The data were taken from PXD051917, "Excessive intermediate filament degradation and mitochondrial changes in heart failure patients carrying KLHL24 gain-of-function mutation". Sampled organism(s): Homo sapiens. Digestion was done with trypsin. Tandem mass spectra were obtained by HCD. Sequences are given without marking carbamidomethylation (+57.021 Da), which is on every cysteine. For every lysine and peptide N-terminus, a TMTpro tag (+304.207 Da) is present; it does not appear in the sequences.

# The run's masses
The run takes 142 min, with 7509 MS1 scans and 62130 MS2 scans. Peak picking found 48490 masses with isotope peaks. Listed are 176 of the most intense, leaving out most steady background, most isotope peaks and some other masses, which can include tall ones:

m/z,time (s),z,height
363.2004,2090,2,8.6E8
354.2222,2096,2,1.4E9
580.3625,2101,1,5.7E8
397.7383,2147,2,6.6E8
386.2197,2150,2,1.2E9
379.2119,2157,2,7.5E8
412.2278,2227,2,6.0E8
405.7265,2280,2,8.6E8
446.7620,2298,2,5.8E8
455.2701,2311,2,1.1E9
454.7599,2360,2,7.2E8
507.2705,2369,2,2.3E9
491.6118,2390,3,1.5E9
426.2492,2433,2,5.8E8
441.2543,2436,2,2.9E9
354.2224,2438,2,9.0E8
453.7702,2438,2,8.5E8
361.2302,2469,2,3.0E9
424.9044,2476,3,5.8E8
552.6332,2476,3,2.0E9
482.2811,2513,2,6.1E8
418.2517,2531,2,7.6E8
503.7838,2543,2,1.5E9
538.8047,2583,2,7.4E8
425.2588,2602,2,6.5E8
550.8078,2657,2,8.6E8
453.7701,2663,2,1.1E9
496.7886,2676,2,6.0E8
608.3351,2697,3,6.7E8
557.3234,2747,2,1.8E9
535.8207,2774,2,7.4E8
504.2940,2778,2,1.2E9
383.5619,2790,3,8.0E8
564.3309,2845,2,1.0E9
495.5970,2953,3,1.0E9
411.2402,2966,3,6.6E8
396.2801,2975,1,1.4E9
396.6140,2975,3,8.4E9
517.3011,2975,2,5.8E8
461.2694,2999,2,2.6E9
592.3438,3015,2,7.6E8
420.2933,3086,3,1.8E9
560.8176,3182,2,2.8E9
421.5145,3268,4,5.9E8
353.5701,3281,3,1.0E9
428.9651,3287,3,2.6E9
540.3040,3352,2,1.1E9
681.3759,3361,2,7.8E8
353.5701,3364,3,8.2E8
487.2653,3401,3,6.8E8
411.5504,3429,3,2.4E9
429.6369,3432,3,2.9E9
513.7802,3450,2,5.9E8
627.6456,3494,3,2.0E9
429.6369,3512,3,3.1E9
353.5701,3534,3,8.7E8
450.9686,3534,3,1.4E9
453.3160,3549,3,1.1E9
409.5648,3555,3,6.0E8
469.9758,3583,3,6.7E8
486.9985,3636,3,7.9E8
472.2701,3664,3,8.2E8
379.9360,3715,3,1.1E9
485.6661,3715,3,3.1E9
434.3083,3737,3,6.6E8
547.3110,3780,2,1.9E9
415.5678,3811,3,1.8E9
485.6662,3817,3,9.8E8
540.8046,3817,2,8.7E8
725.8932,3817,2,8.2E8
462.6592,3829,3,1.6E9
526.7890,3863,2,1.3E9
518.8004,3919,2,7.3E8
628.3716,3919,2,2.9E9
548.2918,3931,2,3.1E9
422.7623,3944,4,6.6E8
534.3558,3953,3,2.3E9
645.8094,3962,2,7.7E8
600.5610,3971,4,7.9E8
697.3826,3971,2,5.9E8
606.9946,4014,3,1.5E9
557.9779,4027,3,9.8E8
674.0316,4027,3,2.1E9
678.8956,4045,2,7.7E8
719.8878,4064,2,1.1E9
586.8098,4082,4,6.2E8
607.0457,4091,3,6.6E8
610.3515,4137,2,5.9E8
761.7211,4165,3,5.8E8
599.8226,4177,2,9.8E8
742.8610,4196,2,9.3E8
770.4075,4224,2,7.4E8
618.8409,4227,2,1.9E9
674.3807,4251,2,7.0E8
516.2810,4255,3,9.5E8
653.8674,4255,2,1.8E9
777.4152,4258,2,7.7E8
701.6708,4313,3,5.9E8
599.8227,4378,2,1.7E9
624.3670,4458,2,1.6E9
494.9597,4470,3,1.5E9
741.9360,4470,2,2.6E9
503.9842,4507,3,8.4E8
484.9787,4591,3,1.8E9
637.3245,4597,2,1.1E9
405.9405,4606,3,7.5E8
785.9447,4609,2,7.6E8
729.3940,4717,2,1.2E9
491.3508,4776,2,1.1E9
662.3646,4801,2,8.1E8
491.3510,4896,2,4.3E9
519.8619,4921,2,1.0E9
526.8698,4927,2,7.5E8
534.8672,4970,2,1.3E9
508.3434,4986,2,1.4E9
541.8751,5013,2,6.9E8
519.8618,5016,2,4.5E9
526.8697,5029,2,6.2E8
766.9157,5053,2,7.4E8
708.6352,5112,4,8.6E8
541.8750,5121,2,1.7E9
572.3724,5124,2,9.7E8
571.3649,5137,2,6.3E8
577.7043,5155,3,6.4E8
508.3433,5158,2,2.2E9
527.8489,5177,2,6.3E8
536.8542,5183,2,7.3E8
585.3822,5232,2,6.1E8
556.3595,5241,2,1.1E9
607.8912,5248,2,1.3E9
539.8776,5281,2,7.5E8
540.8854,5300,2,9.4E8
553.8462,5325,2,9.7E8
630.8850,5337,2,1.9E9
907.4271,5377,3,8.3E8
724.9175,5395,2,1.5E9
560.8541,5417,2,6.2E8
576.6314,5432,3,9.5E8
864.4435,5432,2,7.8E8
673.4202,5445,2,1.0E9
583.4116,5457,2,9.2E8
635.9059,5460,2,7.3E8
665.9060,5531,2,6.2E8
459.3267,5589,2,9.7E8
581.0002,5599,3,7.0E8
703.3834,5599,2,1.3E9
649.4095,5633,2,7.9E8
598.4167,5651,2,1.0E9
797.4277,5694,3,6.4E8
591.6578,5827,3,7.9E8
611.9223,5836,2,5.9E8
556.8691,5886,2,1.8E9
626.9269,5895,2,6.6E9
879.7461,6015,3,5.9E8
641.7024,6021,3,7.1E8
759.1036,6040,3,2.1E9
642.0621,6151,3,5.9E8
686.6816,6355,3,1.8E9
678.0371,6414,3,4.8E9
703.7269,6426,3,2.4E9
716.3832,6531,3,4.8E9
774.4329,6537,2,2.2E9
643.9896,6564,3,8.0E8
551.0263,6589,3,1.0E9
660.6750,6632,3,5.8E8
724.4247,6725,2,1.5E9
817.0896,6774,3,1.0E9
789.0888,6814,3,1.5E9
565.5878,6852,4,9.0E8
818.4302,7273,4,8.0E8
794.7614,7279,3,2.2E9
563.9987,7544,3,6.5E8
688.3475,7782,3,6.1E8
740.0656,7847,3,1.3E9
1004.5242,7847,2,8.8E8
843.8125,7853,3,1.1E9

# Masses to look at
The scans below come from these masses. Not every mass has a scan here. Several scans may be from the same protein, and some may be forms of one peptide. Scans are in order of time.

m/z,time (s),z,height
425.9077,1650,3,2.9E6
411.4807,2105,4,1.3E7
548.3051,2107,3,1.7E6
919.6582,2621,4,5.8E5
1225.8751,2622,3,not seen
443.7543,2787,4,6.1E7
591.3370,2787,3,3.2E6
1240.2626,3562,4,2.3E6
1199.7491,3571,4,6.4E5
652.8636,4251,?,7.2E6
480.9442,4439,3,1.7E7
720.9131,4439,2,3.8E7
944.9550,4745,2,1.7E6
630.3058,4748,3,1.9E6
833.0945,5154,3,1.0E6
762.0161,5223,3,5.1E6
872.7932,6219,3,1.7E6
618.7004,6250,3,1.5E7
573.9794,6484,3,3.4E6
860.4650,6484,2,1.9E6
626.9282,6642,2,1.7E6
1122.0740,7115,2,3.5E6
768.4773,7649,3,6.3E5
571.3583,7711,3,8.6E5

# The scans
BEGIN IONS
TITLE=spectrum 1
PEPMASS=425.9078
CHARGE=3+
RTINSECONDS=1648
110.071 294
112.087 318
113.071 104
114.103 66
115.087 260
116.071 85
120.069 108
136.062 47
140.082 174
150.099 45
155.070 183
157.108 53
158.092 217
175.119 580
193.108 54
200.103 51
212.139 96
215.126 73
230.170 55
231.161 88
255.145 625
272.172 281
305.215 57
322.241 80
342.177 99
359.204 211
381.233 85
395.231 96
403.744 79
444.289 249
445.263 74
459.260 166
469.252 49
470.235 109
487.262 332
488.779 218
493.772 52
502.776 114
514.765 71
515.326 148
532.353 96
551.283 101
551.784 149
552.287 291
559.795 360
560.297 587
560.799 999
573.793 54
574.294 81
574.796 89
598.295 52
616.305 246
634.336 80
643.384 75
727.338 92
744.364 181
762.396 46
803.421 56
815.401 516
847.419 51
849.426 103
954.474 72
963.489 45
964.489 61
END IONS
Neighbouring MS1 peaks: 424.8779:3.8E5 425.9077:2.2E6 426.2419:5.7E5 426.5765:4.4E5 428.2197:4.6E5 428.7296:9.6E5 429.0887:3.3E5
ID: RAQEQSPR
How sure: confident
Competing matches: n/a
From: Cytokine-like nuclear factor N-PAC (GLYR1, Q49A26)
Fragment assignments:
  255.145 y2-NH3
  175.119 y1
  815.401 y7
  487.262 y4
  112.087 imm(R-NH3)
  272.172 y2
  616.305 y5
  158.092 y1-NH3
  359.204 y3
  744.364 y6
  459.260 b5^2
  515.326 b2-NH3
  502.776 b6^2
  470.235 y4-NH3
  342.177 y3-NH3
  395.231 b4^2
  532.353 b2
  727.338 y6-NH3
  231.161 b1^2
  643.384 b3-NH3
  305.215 tag ion
  157.108 y1-H2O
  598.295 y5-H2O
  493.772 b6-H2O^2
  200.103 internal AQ
  469.252 y4-H2O

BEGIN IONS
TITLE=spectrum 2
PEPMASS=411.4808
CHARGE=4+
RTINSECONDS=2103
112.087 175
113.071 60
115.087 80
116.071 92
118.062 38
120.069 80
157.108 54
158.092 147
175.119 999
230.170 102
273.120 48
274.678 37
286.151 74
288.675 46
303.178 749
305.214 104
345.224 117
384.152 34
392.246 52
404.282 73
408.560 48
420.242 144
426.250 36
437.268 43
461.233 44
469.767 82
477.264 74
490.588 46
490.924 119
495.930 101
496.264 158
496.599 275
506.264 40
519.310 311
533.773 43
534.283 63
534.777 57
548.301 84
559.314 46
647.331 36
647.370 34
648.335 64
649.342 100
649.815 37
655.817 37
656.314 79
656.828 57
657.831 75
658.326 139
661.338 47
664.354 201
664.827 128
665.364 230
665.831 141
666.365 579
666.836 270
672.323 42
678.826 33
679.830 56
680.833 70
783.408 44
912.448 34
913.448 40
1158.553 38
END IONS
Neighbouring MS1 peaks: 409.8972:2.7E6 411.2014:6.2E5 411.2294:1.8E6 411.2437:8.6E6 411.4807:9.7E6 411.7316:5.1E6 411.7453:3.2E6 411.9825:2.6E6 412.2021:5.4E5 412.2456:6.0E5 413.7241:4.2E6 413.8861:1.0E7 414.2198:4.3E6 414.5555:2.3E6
ID: DRESEKDR
How sure: confident
Competing matches: n/a
From: Pre-mRNA-processing factor 40 homolog A (PRPF40A, O75400)
Fragment assignments:
  175.119 y1
  112.087 imm(R-NH3)
  158.092 y1-NH3
  420.242 b1
  305.214 tag ion
  469.767 y5^2
  534.283 y6^2
  157.108 y1-H2O
  392.246 a1
  408.560 y7^3
  273.120 y2-NH3
  288.675 b2^2
  559.314 b2-NH3
  461.233 b5^2
  426.250 y4^2

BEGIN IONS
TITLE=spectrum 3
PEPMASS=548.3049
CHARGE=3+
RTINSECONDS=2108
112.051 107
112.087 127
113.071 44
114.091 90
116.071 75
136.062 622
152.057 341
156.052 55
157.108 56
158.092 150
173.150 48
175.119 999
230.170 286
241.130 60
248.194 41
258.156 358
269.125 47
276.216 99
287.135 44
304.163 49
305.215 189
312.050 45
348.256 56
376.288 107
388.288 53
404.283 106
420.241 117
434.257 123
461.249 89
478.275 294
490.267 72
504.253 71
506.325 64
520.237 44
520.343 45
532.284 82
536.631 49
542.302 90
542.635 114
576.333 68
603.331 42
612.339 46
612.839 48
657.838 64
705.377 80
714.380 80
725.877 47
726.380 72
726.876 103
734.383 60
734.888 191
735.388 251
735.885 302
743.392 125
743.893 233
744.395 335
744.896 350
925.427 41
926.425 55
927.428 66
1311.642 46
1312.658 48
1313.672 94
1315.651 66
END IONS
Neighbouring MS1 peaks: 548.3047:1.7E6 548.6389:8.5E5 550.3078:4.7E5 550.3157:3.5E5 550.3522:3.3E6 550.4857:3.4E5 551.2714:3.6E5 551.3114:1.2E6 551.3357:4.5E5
ID: DRESEKDR
How sure: probable
Competing matches: n/a
From: Pre-mRNA-processing factor 40 homolog A (PRPF40A, O75400)
Fragment assignments:
  175.119 y1
  735.885 b7^2 M+2
  735.388 b7^2 M+1
  734.888 b7^2
  305.215 tag ion
  158.092 y1-NH3
  112.087 imm(R-NH3)
  420.241 b1
  542.635 precursor-NH3^3
  726.876 b7-NH3^2 M+1
  542.302 precursor-H2O^3
  461.249 y5-NH3^2
  705.377 b3
  726.380 b7-NH3^2
  576.333 b2
  157.108 y1-H2O
  612.839 y7^2 M+1
  725.877 b7-H2O^2
  612.339 y7^2
  603.331 y7-H2O^2

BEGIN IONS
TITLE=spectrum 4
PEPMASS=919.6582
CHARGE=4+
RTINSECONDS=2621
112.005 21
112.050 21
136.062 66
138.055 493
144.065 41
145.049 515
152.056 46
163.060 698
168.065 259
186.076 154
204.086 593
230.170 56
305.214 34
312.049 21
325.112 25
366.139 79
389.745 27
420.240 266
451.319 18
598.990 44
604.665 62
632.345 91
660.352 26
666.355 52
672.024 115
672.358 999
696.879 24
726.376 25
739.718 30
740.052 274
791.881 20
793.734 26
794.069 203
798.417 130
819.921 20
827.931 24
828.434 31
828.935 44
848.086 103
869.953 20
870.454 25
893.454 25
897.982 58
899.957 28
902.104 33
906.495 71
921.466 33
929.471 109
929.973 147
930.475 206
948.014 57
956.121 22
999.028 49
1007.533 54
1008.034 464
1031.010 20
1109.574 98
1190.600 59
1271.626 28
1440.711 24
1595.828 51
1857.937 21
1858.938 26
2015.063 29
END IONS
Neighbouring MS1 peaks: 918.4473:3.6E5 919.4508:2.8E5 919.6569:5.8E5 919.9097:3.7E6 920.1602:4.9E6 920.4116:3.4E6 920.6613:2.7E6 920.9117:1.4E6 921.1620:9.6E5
ID: NGVN(HexNAc2Hex9)GTGENGRK
How sure: probable
Competing matches: n/a
From: Integrin beta-1 (ITGB1, P05556)
Fragment assignments:
  672.358 b4-NH3
  204.086 HexNAc oxonium
  138.055 HexNAc fragment oxonium
  168.065 HexNAc-2H2O oxonium
  186.076 HexNAc-H2O oxonium
  672.024 Y1^3
  366.139 HexHexNAc oxonium
  1007.533 Y1^2
  144.065 HexNAc fragment oxonium
  305.214 tag ion
  739.718 Y2^3
  389.745 y4^2
  793.734 Y3^3
  696.879 y11^2
  451.319 y1

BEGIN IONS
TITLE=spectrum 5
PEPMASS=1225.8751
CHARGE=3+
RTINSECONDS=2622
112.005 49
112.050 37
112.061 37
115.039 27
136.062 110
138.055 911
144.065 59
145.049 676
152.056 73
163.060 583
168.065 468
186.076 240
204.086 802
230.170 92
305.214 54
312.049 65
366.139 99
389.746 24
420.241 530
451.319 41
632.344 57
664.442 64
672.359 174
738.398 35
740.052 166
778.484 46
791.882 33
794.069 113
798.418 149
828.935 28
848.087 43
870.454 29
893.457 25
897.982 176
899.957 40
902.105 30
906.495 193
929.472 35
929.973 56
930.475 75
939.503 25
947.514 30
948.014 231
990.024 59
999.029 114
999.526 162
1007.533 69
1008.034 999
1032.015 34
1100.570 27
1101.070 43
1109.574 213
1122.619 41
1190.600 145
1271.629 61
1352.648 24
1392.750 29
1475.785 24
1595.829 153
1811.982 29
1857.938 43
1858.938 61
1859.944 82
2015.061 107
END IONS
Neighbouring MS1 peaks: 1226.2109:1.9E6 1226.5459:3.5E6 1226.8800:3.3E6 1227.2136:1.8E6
ID: unidentified

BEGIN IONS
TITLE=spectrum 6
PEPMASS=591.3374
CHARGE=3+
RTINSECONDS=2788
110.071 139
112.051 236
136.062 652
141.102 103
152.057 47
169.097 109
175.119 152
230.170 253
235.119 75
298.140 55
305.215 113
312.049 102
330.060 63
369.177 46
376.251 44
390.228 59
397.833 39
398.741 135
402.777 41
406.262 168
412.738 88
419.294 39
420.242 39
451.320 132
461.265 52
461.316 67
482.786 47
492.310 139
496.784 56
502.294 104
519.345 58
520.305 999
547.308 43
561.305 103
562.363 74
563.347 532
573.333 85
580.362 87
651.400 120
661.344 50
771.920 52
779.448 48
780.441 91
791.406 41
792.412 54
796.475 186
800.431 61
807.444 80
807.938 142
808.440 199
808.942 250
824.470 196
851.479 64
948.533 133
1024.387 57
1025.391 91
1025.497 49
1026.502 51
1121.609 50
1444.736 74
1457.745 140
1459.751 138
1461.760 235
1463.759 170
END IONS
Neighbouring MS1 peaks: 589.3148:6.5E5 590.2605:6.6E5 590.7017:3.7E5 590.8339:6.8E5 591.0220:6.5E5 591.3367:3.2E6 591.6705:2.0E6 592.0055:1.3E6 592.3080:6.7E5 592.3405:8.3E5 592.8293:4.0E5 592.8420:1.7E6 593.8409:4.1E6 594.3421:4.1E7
ID: REPHPAEAEK
How sure: confident
Competing matches: n/a
From: Myelin expression factor 2 (MYEF2, Q9P2K5)
Fragment assignments:
  824.470 b4
  796.475 a4
  110.071 imm(H)
  948.533 y6
  451.320 y1
  651.400 y3
  305.215 tag ion
  561.305 b7^2
  780.441 y4
  412.738 b4^2
  580.362 y2
  573.333 b2-NH3
  807.444 b4-NH3
  562.363 a2
  461.316 b1
  851.479 y5
  496.784 b6^2
  298.140 internal PAE
  461.265 b5^2
  661.344 b9^2
  1121.609 b7
  369.177 internal PAEA

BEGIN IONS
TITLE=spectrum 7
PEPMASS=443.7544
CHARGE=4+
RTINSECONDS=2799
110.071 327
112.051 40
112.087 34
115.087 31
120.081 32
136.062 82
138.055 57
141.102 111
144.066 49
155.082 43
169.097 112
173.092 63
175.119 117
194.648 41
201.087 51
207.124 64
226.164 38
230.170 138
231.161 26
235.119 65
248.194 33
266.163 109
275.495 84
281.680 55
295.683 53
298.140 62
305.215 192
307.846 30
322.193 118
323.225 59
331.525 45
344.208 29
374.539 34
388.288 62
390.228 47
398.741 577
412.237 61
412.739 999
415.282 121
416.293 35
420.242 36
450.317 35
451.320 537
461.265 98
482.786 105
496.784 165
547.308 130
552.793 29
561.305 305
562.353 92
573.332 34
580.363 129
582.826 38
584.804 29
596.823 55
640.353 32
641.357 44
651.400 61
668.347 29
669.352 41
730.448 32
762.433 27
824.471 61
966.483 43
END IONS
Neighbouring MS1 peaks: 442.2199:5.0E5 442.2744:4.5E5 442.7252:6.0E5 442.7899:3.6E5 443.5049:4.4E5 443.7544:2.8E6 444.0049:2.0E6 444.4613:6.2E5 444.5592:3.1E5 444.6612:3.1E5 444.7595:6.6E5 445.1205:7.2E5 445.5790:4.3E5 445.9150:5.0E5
Same neutral mass as scan 6, at another charge and at about the same time. Shared peaks include scan 6's b4, b4^2, b5^2, b6^2, b7^2, y1, y2 and y3.
ID: REPHPAEAEK
How sure: confident
Competing matches: n/a
From: Myelin expression factor 2 (MYEF2, Q9P2K5)
Fragment assignments:
  412.739 b4^2
  451.320 y1
  110.071 imm(H)
  561.305 b7^2
  305.215 tag ion
  496.784 b6^2
  580.363 y2
  169.097 internal PA
  141.102 internal PA-CO
  461.265 b5^2
  562.353 y2-H2O
  275.495 b4^3
  235.119 internal PH
  207.124 internal PH-CO
  173.092 internal AE-CO
  298.140 internal PAE
  824.471 b4
  651.400 y3
  596.823 b8^2
  281.680 y2-H2O^2
  295.683 b2^2
  201.087 internal AE
  331.525 b6^3
  226.164 y1^2
  582.826 y8-H2O^2
  112.087 imm(R-NH3)
  573.332 b2-NH3
  374.539 b7^3
  307.846 b5^3
  552.793 b7-NH3^2
  344.208 b3^2
  762.433 y4-H2O
  231.161 b1^2

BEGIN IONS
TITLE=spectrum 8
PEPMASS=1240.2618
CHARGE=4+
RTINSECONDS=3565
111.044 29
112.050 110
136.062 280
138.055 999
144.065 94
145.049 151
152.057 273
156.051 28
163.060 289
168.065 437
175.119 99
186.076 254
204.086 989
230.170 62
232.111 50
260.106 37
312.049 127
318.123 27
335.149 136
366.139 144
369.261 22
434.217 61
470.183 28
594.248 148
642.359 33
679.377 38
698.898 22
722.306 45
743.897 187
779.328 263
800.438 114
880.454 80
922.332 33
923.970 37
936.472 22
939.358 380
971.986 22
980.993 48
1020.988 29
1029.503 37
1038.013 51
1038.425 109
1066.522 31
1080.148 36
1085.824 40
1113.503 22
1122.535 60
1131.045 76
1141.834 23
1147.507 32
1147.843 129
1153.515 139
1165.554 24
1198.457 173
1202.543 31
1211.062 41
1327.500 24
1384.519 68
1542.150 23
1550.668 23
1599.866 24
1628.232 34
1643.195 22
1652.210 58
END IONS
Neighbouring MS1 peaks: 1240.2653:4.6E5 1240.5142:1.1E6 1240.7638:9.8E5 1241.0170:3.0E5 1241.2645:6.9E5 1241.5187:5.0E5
ID: KEN(HexNAc2Hex8)SSEICSNNGECVCGQCVCR
How sure: probable
Competing matches: n/a
From: Integrin beta-1 (ITGB1, P05556)
Fragment assignments:
  138.055 HexNAc fragment oxonium
  204.086 HexNAc oxonium
  168.065 HexNAc-2H2O oxonium
  939.358 y7
  779.328 y6
  186.076 HexNAc-H2O oxonium
  1198.457 y9
  594.248 y4
  366.139 HexHexNAc oxonium
  1153.515 Y1^3
  335.149 y2
  1038.425 y8
  175.119 y1
  144.065 HexNAc fragment oxonium
  1384.519 y11
  434.217 y3
  232.111 internal CV-CO
  722.306 y5
  1085.824 Y0^3
  260.106 internal CV
  1029.503 b13^2
  1628.232 Y0^2
  922.332 y7-NH3
  642.359 b6^2
  1020.988 b13-NH3^2
  470.183 y7^2
  318.123 y2-NH3
  1327.500 y10
  698.898 b7^2
  369.261 b1^2
  936.472 b11^2

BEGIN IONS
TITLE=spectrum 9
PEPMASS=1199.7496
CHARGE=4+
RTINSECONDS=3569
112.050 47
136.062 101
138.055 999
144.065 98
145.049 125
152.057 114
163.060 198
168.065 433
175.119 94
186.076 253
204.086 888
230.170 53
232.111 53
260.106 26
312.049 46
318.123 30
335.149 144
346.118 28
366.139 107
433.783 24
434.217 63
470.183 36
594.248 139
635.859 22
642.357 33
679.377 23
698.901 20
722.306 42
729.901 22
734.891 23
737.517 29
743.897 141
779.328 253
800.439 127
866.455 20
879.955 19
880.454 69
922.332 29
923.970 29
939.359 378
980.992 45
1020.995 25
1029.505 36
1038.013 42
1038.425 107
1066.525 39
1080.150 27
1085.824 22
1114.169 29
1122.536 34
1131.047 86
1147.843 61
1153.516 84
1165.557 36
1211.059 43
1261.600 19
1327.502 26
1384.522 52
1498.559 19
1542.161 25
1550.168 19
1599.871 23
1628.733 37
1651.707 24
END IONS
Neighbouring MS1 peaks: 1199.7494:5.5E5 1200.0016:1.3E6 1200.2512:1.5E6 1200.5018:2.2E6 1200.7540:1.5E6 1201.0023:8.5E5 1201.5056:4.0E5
ID: KEN(HexNAc2Hex7)SSEICSNNGECVCGQCVCR
How sure: probable
Competing matches: n/a
From: Integrin beta-1 (ITGB1, P05556)
Fragment assignments:
  138.055 HexNAc fragment oxonium
  204.086 HexNAc oxonium
  168.065 HexNAc-2H2O oxonium
  939.359 y7
  779.328 y6
  186.076 HexNAc-H2O oxonium
  335.149 y2
  594.248 y4
  366.139 HexHexNAc oxonium
  1038.425 y8
  144.065 HexNAc fragment oxonium
  175.119 y1
  1153.516 Y1^3
  434.217 y3
  232.111 internal CV-CO
  1384.522 y11
  722.306 y5
  1029.505 b13^2
  470.183 y7^2
  642.357 b6^2
  318.123 y2-NH3
  922.332 y7-NH3
  737.517 b1
  346.118 internal CGQ
  260.106 internal CV
  1327.502 y10
  1020.995 b13-NH3^2
  433.783 b2^2
  1085.824 Y0^3
  698.901 b7^2
  1498.559 y12

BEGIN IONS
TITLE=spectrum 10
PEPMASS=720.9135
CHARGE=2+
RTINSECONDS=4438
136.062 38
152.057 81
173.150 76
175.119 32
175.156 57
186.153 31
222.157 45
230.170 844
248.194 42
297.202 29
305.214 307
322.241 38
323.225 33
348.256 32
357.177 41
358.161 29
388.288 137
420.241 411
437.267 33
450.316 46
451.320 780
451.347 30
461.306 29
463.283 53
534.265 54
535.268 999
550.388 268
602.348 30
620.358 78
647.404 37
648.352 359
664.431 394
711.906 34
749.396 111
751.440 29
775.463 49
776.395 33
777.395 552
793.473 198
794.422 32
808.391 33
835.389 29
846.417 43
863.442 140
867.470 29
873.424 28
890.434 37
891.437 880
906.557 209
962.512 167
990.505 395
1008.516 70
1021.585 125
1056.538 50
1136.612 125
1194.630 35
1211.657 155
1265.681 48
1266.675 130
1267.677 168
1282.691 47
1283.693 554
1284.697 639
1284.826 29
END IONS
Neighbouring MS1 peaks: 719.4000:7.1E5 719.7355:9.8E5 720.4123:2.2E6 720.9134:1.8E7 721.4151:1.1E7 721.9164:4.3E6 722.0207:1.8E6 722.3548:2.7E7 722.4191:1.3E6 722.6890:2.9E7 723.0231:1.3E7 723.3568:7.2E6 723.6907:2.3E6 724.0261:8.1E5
ID: DDLENVK
How sure: confident
Competing matches: n/a
From: Integrin beta-1 (ITGB1, P05556)
Fragment assignments:
  535.268 b2
  891.437 b5
  451.320 y1
  777.395 b4
  420.241 b1
  990.505 b6
  664.431 y3
  648.352 b3
  305.214 tag ion
  550.388 y2
  906.557 y5
  793.473 y4
  962.512 a6
  863.442 a5
  1021.585 y6
  749.396 a4
  620.358 a3
  775.463 y4-H2O
  357.177 internal LEN
  647.404 y3-NH3
  711.906 precursor-H2O^2
  358.161 internal DLE
  873.424 b5-H2O

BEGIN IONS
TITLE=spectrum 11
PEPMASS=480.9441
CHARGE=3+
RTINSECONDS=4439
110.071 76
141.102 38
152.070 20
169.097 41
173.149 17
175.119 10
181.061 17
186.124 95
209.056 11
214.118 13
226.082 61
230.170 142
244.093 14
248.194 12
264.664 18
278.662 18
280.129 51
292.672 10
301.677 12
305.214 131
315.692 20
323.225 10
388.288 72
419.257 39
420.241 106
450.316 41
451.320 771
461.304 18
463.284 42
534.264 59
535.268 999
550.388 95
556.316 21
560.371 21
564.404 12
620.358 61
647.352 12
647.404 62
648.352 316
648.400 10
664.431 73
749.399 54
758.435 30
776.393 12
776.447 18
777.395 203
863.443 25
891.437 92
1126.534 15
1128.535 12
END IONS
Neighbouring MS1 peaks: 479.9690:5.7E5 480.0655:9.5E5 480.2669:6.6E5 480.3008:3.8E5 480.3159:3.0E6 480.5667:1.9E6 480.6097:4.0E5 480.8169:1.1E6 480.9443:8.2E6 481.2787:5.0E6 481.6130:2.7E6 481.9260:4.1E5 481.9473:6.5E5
Same neutral mass as scan 10, in a different charge state and at about the same time. Recurring here: scan 10's b1, b2, b3, b4, b5, y1, y2 and y3.
ID: DDLENVK
How sure: confident
Competing matches: n/a
From: Integrin beta-1 (ITGB1, P05556)
Fragment assignments:
  535.268 b2
  451.320 y1
  648.352 b3
  777.395 b4
  305.214 tag ion
  420.241 b1
  550.388 y2
  186.124 internal NV-CO
  891.437 b5
  664.431 y3
  647.404 y3-NH3
  226.082 internal EN-H2O
  620.358 a3
  749.399 a4
  863.443 a5
  776.447 y4-NH3
  244.093 internal EN
  214.118 internal NV

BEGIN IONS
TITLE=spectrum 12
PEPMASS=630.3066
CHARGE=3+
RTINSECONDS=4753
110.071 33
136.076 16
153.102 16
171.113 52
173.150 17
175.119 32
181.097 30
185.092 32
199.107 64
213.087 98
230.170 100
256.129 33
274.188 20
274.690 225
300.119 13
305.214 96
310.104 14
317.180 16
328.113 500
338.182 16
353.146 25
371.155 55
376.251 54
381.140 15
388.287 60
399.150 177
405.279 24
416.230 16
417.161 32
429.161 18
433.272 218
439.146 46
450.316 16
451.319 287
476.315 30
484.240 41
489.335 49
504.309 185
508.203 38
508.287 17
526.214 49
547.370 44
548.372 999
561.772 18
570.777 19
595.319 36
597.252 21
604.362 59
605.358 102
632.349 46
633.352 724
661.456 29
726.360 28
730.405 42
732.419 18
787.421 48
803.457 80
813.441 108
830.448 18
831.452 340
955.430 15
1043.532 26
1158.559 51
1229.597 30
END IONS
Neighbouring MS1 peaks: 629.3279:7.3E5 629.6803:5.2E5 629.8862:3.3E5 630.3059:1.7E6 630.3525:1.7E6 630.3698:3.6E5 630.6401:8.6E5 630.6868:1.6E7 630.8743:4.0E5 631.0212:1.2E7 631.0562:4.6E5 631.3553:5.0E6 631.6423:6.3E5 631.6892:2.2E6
ID: ALDQSDNDMSAVYR
How sure: probable
Competing matches: n/a
From: Cytokine-like nuclear factor N-PAC (GLYR1, Q49A26)
Fragment assignments:
  305.214 tag ion
  604.362 b3
  376.251 b1
  489.335 b2
  595.319 y5
  175.119 y1
  726.360 y6
  732.419 b4
  508.287 y4
  338.182 y2
  136.076 imm(Y)
  955.430 y8
Likely interfering peptide: QAEPTPDDALPK, charge 3, m/z 630.69; its peaks: y1 451.319, b2 504.309, y2 548.372, b3 633.352, y3 661.456, b4 730.405, b5 831.452, b7 1043.532, b8 1158.559, b9 1229.597

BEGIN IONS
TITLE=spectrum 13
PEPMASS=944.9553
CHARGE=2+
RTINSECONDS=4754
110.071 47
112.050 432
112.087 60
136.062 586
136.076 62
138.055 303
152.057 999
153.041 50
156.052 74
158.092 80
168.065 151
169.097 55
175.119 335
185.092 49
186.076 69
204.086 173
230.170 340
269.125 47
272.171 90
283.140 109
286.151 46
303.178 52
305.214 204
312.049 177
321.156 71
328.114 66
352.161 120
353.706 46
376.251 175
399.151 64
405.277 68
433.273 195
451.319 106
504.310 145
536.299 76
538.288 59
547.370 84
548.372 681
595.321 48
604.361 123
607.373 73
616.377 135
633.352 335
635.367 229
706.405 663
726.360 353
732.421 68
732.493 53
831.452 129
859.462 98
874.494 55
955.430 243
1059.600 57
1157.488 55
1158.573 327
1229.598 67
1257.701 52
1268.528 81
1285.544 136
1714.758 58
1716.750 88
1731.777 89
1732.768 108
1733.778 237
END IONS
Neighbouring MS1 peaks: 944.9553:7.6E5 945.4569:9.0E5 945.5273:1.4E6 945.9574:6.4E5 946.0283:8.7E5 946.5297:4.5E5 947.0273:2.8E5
The same neutral mass as scan 12, at another charge and at about the same time. Recurring here: that scan's b1, b3, b4, y1, y5, y6 and y8.
ID: ALDQSDNDMSAVYR
How sure: confident
Competing matches: n/a
From: Cytokine-like nuclear factor N-PAC (GLYR1, Q49A26)
Fragment assignments:
  726.360 y6
  175.119 y1
  955.430 y8
  305.214 tag ion
  376.251 b1
  1285.544 y11
  604.361 b3
  1268.528 y11-NH3
  158.092 y1-NH3
  321.156 y2-NH3
  732.421 b4
  136.076 imm(Y)
  112.087 imm(R-NH3)
  1157.488 y10
  595.321 y5
Likely interfering peptide: QAEPTPDDALPK, charge 2, m/z 945.53; its peaks: y1 451.319, b2 504.310, y2 548.372, b3 633.352, y4 732.493, b5 831.452, y7 1059.600, b9 1229.598, y9 1257.701

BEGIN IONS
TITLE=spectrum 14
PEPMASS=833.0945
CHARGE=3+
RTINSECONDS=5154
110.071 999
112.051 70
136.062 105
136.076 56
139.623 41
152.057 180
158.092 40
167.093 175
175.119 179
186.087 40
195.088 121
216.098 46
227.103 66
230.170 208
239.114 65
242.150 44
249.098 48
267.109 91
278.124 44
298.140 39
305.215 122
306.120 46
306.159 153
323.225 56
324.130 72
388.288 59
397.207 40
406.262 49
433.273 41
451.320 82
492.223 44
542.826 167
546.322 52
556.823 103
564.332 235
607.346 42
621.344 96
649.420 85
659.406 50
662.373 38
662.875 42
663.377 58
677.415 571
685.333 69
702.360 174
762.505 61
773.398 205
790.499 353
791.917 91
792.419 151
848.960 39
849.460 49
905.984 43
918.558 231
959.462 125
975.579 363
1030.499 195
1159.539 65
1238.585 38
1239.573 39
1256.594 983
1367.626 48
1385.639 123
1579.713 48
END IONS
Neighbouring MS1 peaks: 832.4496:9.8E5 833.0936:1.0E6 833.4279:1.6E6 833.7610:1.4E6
ID: TGTLIQGHEPEAGEAPLGEMR
How sure: confident
Competing matches: n/a
From: Zinc finger protein 516 (ZNF516, Q92618)
Fragment assignments:
  110.071 imm(H)
  1256.594 y12
  677.415 b4
  975.579 b7
  790.499 b5
  564.332 b3
  918.558 b6
  773.398 y7
  1030.499 y10
  175.119 y1
  167.093 internal GH-CO
  702.360 y6
  306.159 y2
  959.462 y9
  1385.639 y13
  305.215 tag ion
  195.088 internal GH
  556.823 b8^2
  621.344 b9^2
  267.109 internal HE
  649.420 a4
  324.130 internal GHE
  685.333 y6-NH3
  227.103 internal EP
  239.114 internal HE-CO
  1159.539 y11
  762.505 a5
  546.322 b3-H2O
  659.406 b4-H2O
  406.262 b1
  249.098 internal HE-H2O
  1367.626 y13-H2O
  1579.713 y15
  306.120 internal GHE-H2O
  492.223 y4
  242.150 internal IQ
  158.092 y1-NH3
  186.087 internal QG
  397.207 internal PLGE
  1239.573 y12-NH3
  298.140 internal PEA
  1238.585 y12-H2O

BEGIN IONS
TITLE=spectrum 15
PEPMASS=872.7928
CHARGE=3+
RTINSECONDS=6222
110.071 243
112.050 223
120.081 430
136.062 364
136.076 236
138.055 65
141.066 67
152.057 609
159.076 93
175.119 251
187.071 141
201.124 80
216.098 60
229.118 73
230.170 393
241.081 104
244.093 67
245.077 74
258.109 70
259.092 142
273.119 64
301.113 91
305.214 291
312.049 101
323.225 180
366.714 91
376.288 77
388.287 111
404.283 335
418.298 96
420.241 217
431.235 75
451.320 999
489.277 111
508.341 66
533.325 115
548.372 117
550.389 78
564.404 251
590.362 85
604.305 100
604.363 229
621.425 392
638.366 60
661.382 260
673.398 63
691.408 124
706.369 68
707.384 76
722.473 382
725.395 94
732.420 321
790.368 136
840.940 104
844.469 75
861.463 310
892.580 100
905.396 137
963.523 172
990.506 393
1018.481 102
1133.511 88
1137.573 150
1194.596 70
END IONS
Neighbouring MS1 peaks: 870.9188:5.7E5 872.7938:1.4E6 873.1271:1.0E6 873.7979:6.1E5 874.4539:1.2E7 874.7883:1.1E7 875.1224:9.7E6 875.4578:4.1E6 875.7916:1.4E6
ID: DLAGAEEFGGGEEGTGLTGIK
How sure: confident
Competing matches: n/a
From: Box C/D snoRNA protein 1 (ZNHIT6, Q9NWK9)
Fragment assignments:
  451.320 y1
  120.081 imm(F)
  990.506 b7
  621.425 y3
  722.473 y4
  732.420 b5
  861.463 b6
  305.214 tag ion
  661.382 b4
  564.404 y2
  604.363 b3
  420.241 b1
  1137.573 b8
  259.092 internal EE
  187.071 internal GE
  533.325 b2
  241.081 internal EE-H2O
  892.580 y6
  159.076 internal GT
  301.113 internal GGGE
  1194.596 b9
  258.109 internal GAE
  141.066 internal GT-H2O
  244.093 internal GGE
  216.098 internal GTG

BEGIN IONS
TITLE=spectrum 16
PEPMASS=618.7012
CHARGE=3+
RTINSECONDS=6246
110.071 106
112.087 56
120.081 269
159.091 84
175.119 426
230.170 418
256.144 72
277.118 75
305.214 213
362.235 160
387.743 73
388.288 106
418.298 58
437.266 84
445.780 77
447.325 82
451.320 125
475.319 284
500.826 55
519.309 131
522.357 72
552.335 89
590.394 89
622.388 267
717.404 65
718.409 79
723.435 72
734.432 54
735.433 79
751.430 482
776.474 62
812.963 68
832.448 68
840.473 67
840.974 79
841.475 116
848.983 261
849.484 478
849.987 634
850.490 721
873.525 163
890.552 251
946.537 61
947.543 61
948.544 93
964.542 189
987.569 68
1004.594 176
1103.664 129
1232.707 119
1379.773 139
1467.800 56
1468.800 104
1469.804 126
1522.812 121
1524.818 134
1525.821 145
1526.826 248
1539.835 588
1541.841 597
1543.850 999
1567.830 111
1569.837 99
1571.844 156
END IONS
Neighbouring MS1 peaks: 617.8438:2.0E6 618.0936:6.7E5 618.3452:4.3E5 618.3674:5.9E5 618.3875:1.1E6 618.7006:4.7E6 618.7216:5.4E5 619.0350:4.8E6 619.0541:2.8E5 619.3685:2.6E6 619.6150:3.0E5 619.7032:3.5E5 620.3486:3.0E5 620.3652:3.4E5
ID: GLFEVNPWKR
How sure: confident
Competing matches: n/a
From: Adipocyte plasma membrane-associated protein (APMAP, Q9HDC9)
Fragment assignments:
  751.430 b4
  175.119 y1
  475.319 b2
  120.081 imm(F)
  622.388 b3
  890.552 y4
  305.214 tag ion
  964.542 b6
  1004.594 y5
  873.525 y4-NH3
  362.235 b1
  1379.773 y8
  1103.664 y6
  1232.707 y7
  552.335 y6^2
  590.394 y2-NH3
  437.266 y4-NH3^2
  159.091 imm(W)
  447.325 a2
  445.780 y4^2
  723.435 a4
  987.569 y5-NH3
  776.474 y3-NH3
  946.537 b6-H2O
  947.543 b6-H2O M+1
  112.087 imm(R-NH3)

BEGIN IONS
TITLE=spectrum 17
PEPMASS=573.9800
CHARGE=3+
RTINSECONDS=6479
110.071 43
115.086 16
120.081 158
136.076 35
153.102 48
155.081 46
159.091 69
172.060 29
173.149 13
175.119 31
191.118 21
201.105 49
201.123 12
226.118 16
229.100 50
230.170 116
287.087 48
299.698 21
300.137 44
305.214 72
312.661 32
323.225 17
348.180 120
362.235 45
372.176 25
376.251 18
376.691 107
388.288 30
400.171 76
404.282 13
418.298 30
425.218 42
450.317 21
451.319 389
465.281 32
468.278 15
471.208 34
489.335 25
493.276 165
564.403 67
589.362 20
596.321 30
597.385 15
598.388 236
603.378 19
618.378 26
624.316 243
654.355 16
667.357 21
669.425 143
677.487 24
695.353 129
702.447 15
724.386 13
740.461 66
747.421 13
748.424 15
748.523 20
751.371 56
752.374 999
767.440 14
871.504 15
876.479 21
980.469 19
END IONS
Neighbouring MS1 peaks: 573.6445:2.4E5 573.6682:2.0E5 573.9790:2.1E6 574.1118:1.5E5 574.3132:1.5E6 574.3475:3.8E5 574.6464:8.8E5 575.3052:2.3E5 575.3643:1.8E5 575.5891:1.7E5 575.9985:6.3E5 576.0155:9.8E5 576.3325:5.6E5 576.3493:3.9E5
ID: GMMAGPMAAFK
How sure: confident
Competing matches: n/a
From: Cytokine-like nuclear factor N-PAC (GLYR1, Q49A26)
Fragment assignments:
  752.374 b5
  451.319 y1
  624.316 b3
  598.388 y2
  493.276 b2
  120.081 imm(F)
  669.425 y3
  695.353 b4
  305.214 tag ion
  740.461 y4
  229.100 internal PM
  201.105 internal PM-CO
  155.081 internal GP
  362.235 b1
  300.137 internal PMA
  465.281 a2
  596.321 a3
  667.357 a4
  299.698 y2^2
  980.469 b7
  226.118 internal AGP
  871.504 y5

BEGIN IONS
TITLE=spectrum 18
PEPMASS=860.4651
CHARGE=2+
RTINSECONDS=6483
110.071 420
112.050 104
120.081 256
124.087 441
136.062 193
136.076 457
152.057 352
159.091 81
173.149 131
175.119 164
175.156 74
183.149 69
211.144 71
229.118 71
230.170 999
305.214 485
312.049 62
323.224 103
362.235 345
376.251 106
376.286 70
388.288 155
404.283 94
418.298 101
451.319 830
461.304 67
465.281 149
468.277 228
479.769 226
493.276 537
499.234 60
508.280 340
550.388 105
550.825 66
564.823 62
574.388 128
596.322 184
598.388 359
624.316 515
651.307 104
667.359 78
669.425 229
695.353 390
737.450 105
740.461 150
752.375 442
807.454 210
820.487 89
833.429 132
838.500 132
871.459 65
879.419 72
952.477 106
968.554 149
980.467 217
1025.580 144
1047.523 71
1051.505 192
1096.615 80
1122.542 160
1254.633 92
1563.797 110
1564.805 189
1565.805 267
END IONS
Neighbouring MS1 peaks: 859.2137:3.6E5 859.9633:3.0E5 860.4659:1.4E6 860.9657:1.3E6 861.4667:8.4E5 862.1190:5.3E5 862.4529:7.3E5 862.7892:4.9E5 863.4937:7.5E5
Same neutral mass as scan 17, at another charge and at about the same time. Shared peaks include scan 17's b3, b4, b5, b7, y1, y2, y3 and y4.
ID: GMMAGPMAAFK
How sure: confident
Competing matches: n/a
From: Cytokine-like nuclear factor N-PAC (GLYR1, Q49A26)
Fragment assignments:
  451.319 y1
  493.276 b2
  624.316 b3
  305.214 tag ion
  752.375 b5
  695.353 b4
  598.388 y2
  362.235 b1
  120.081 imm(F)
  669.425 y3
  980.467 b7
  1051.505 b8
  596.322 a3
  1122.542 b9
  740.461 y4
  968.554 y6
  465.281 a2
  1025.580 y7
  952.477 a7
  1096.615 y8
  667.359 a4
Likely interfering peptide: VGLYTIYVNPANTHQFAVGGR, charge 3, m/z 861.13; its peaks: y1 175.119, b2 461.304, b3 574.388, b4 737.450, b5 838.500, y12 1254.633

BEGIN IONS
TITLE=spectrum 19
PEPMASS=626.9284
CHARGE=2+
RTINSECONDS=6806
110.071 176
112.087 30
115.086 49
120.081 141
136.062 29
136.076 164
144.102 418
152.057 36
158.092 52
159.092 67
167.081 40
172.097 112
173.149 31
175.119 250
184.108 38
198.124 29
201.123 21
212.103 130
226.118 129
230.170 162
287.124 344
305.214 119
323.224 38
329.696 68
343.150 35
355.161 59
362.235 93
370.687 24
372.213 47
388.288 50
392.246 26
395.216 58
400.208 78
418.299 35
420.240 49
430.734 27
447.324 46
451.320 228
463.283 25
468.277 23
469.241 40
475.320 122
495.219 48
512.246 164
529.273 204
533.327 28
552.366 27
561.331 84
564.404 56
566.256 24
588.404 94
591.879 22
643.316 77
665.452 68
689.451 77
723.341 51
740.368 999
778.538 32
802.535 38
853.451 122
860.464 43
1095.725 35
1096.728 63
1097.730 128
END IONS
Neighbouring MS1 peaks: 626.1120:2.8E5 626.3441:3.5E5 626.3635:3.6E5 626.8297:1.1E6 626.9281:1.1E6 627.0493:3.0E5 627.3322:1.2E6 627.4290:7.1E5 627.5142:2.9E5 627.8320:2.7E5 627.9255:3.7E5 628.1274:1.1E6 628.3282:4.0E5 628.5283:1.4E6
ID: not identified

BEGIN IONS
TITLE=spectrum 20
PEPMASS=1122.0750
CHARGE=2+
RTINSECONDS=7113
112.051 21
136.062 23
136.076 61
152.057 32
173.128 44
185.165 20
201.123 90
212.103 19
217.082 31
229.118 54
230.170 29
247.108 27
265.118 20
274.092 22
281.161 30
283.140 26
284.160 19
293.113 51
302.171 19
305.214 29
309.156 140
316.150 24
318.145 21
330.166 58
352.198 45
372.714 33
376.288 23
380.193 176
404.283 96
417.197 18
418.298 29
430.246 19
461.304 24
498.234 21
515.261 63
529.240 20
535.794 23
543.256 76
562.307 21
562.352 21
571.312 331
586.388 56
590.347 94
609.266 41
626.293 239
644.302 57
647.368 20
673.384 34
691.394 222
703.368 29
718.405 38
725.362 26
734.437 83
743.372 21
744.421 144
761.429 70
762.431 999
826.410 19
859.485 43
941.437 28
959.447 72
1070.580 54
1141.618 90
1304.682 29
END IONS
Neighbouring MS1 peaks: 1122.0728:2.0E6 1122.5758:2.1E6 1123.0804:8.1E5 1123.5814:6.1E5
ID: no peptide assigned

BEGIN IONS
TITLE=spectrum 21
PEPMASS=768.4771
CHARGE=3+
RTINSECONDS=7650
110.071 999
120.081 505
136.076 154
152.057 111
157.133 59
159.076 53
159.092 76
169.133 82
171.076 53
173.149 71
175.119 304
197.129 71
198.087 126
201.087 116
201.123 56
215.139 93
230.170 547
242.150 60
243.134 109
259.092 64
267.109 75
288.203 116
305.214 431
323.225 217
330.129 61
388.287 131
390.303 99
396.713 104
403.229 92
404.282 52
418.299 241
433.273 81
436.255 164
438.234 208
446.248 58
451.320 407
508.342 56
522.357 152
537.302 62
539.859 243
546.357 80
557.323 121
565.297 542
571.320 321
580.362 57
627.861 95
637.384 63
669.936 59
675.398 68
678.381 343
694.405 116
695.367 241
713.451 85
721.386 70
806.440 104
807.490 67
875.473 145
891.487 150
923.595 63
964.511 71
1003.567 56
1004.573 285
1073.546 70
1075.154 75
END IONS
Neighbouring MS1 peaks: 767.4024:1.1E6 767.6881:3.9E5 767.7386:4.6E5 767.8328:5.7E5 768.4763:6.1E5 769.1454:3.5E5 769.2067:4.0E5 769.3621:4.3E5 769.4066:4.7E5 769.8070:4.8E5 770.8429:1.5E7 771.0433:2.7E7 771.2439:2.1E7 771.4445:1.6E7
ID: IKLDLFSALGDAK
How sure: confident
Competing matches: n/a
From: Macoilin (MACO1, Q8N5G2)
Fragment assignments:
  120.081 imm(F)
  305.214 tag ion
  451.320 y1
  539.859 b4^2
  418.299 b1
  522.357 y2
  694.405 y4
  390.303 a1
  713.451 b7^2
  807.490 y5
  637.384 y3
  242.150 internal ALG
  669.936 b6^2

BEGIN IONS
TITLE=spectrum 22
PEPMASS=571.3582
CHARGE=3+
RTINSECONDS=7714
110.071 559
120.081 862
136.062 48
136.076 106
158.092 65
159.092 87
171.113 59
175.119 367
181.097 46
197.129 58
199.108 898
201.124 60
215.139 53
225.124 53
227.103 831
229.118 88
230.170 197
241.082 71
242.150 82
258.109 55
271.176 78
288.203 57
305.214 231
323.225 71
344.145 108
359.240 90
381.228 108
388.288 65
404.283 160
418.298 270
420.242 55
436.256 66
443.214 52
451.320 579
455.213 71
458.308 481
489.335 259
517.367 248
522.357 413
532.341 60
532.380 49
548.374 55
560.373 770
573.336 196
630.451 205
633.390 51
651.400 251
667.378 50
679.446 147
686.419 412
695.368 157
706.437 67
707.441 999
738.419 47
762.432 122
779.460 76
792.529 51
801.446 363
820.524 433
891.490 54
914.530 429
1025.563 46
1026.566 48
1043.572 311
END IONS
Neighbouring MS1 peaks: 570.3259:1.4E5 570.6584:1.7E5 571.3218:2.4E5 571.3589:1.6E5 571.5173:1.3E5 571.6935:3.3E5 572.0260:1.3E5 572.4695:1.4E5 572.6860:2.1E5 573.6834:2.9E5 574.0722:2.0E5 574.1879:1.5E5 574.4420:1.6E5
ID: LAAFILQEAK
How sure: confident
Competing matches: n/a
From: FERM domain-containing protein 4B (FRMD4B, Q9Y2L6)
Fragment assignments:
  707.441 b4
  120.081 imm(F)
  560.373 b3
  451.320 y1
  820.524 b5
  522.357 y2
  418.298 b1
  489.335 b2
  651.400 y3
  305.214 tag ion
  679.446 a4
  762.432 y4-NH3
  381.228 y4-H2O^2
  779.460 y4
  792.529 a5
  633.390 y3-H2O
  532.380 a3

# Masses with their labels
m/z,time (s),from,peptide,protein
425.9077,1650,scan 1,RAQEQSPR,GLYR1
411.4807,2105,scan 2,DRESEKDR,PRPF40A
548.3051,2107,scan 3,DRESEKDR,PRPF40A
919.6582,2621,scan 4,NGVN(HexNAc2Hex9)GTGENGRK,ITGB1
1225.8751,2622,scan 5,not assigned,-
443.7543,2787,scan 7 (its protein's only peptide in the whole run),REPHPAEAEK,MYEF2 (rests on one peptide)
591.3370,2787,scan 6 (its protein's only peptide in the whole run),REPHPAEAEK,MYEF2 (rests on one peptide)
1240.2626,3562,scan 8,KEN(HexNAc2Hex8)SSEICSNNGECVCGQCVCR,ITGB1
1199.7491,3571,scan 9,KEN(HexNAc2Hex7)SSEICSNNGECVCGQCVCR,ITGB1
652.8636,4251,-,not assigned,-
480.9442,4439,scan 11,DDLENVK,ITGB1
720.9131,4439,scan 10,DDLENVK,ITGB1
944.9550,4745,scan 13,ALDQSDNDMSAVYR,GLYR1
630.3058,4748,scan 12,ALDQSDNDMSAVYR,GLYR1
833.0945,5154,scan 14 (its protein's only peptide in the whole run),TGTLIQGHEPEAGEAPLGEMR,ZNF516 (rests on one peptide)
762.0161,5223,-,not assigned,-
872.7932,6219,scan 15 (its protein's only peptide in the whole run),DLAGAEEFGGGEEGTGLTGIK,ZNHIT6 (rests on one peptide)
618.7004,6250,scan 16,GLFEVNPWKR,APMAP
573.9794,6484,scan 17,GMMAGPMAAFK,GLYR1
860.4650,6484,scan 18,GMMAGPMAAFK,GLYR1
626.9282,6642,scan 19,not assigned,-
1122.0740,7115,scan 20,not assigned,-
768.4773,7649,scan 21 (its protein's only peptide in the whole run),IKLDLFSALGDAK,MACO1 (rests on one peptide)
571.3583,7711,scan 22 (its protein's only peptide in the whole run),LAAFILQEAK,FRMD4B (rests on one peptide)

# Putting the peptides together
- Scans 1, 12, 13, 17 and 18: 3 peptides of Cytokine-like nuclear factor N-PAC (GLYR1, Q49A26). These scans cover residues 162-169, 191-201 and 536-549 of its 553 residues.
- Scans 4, 8, 9, 10 and 11: 3 peptides of Integrin beta-1 (ITGB1, P05556). These scans cover residues 157-163, 403-414 and 518-539 of its 798 residues.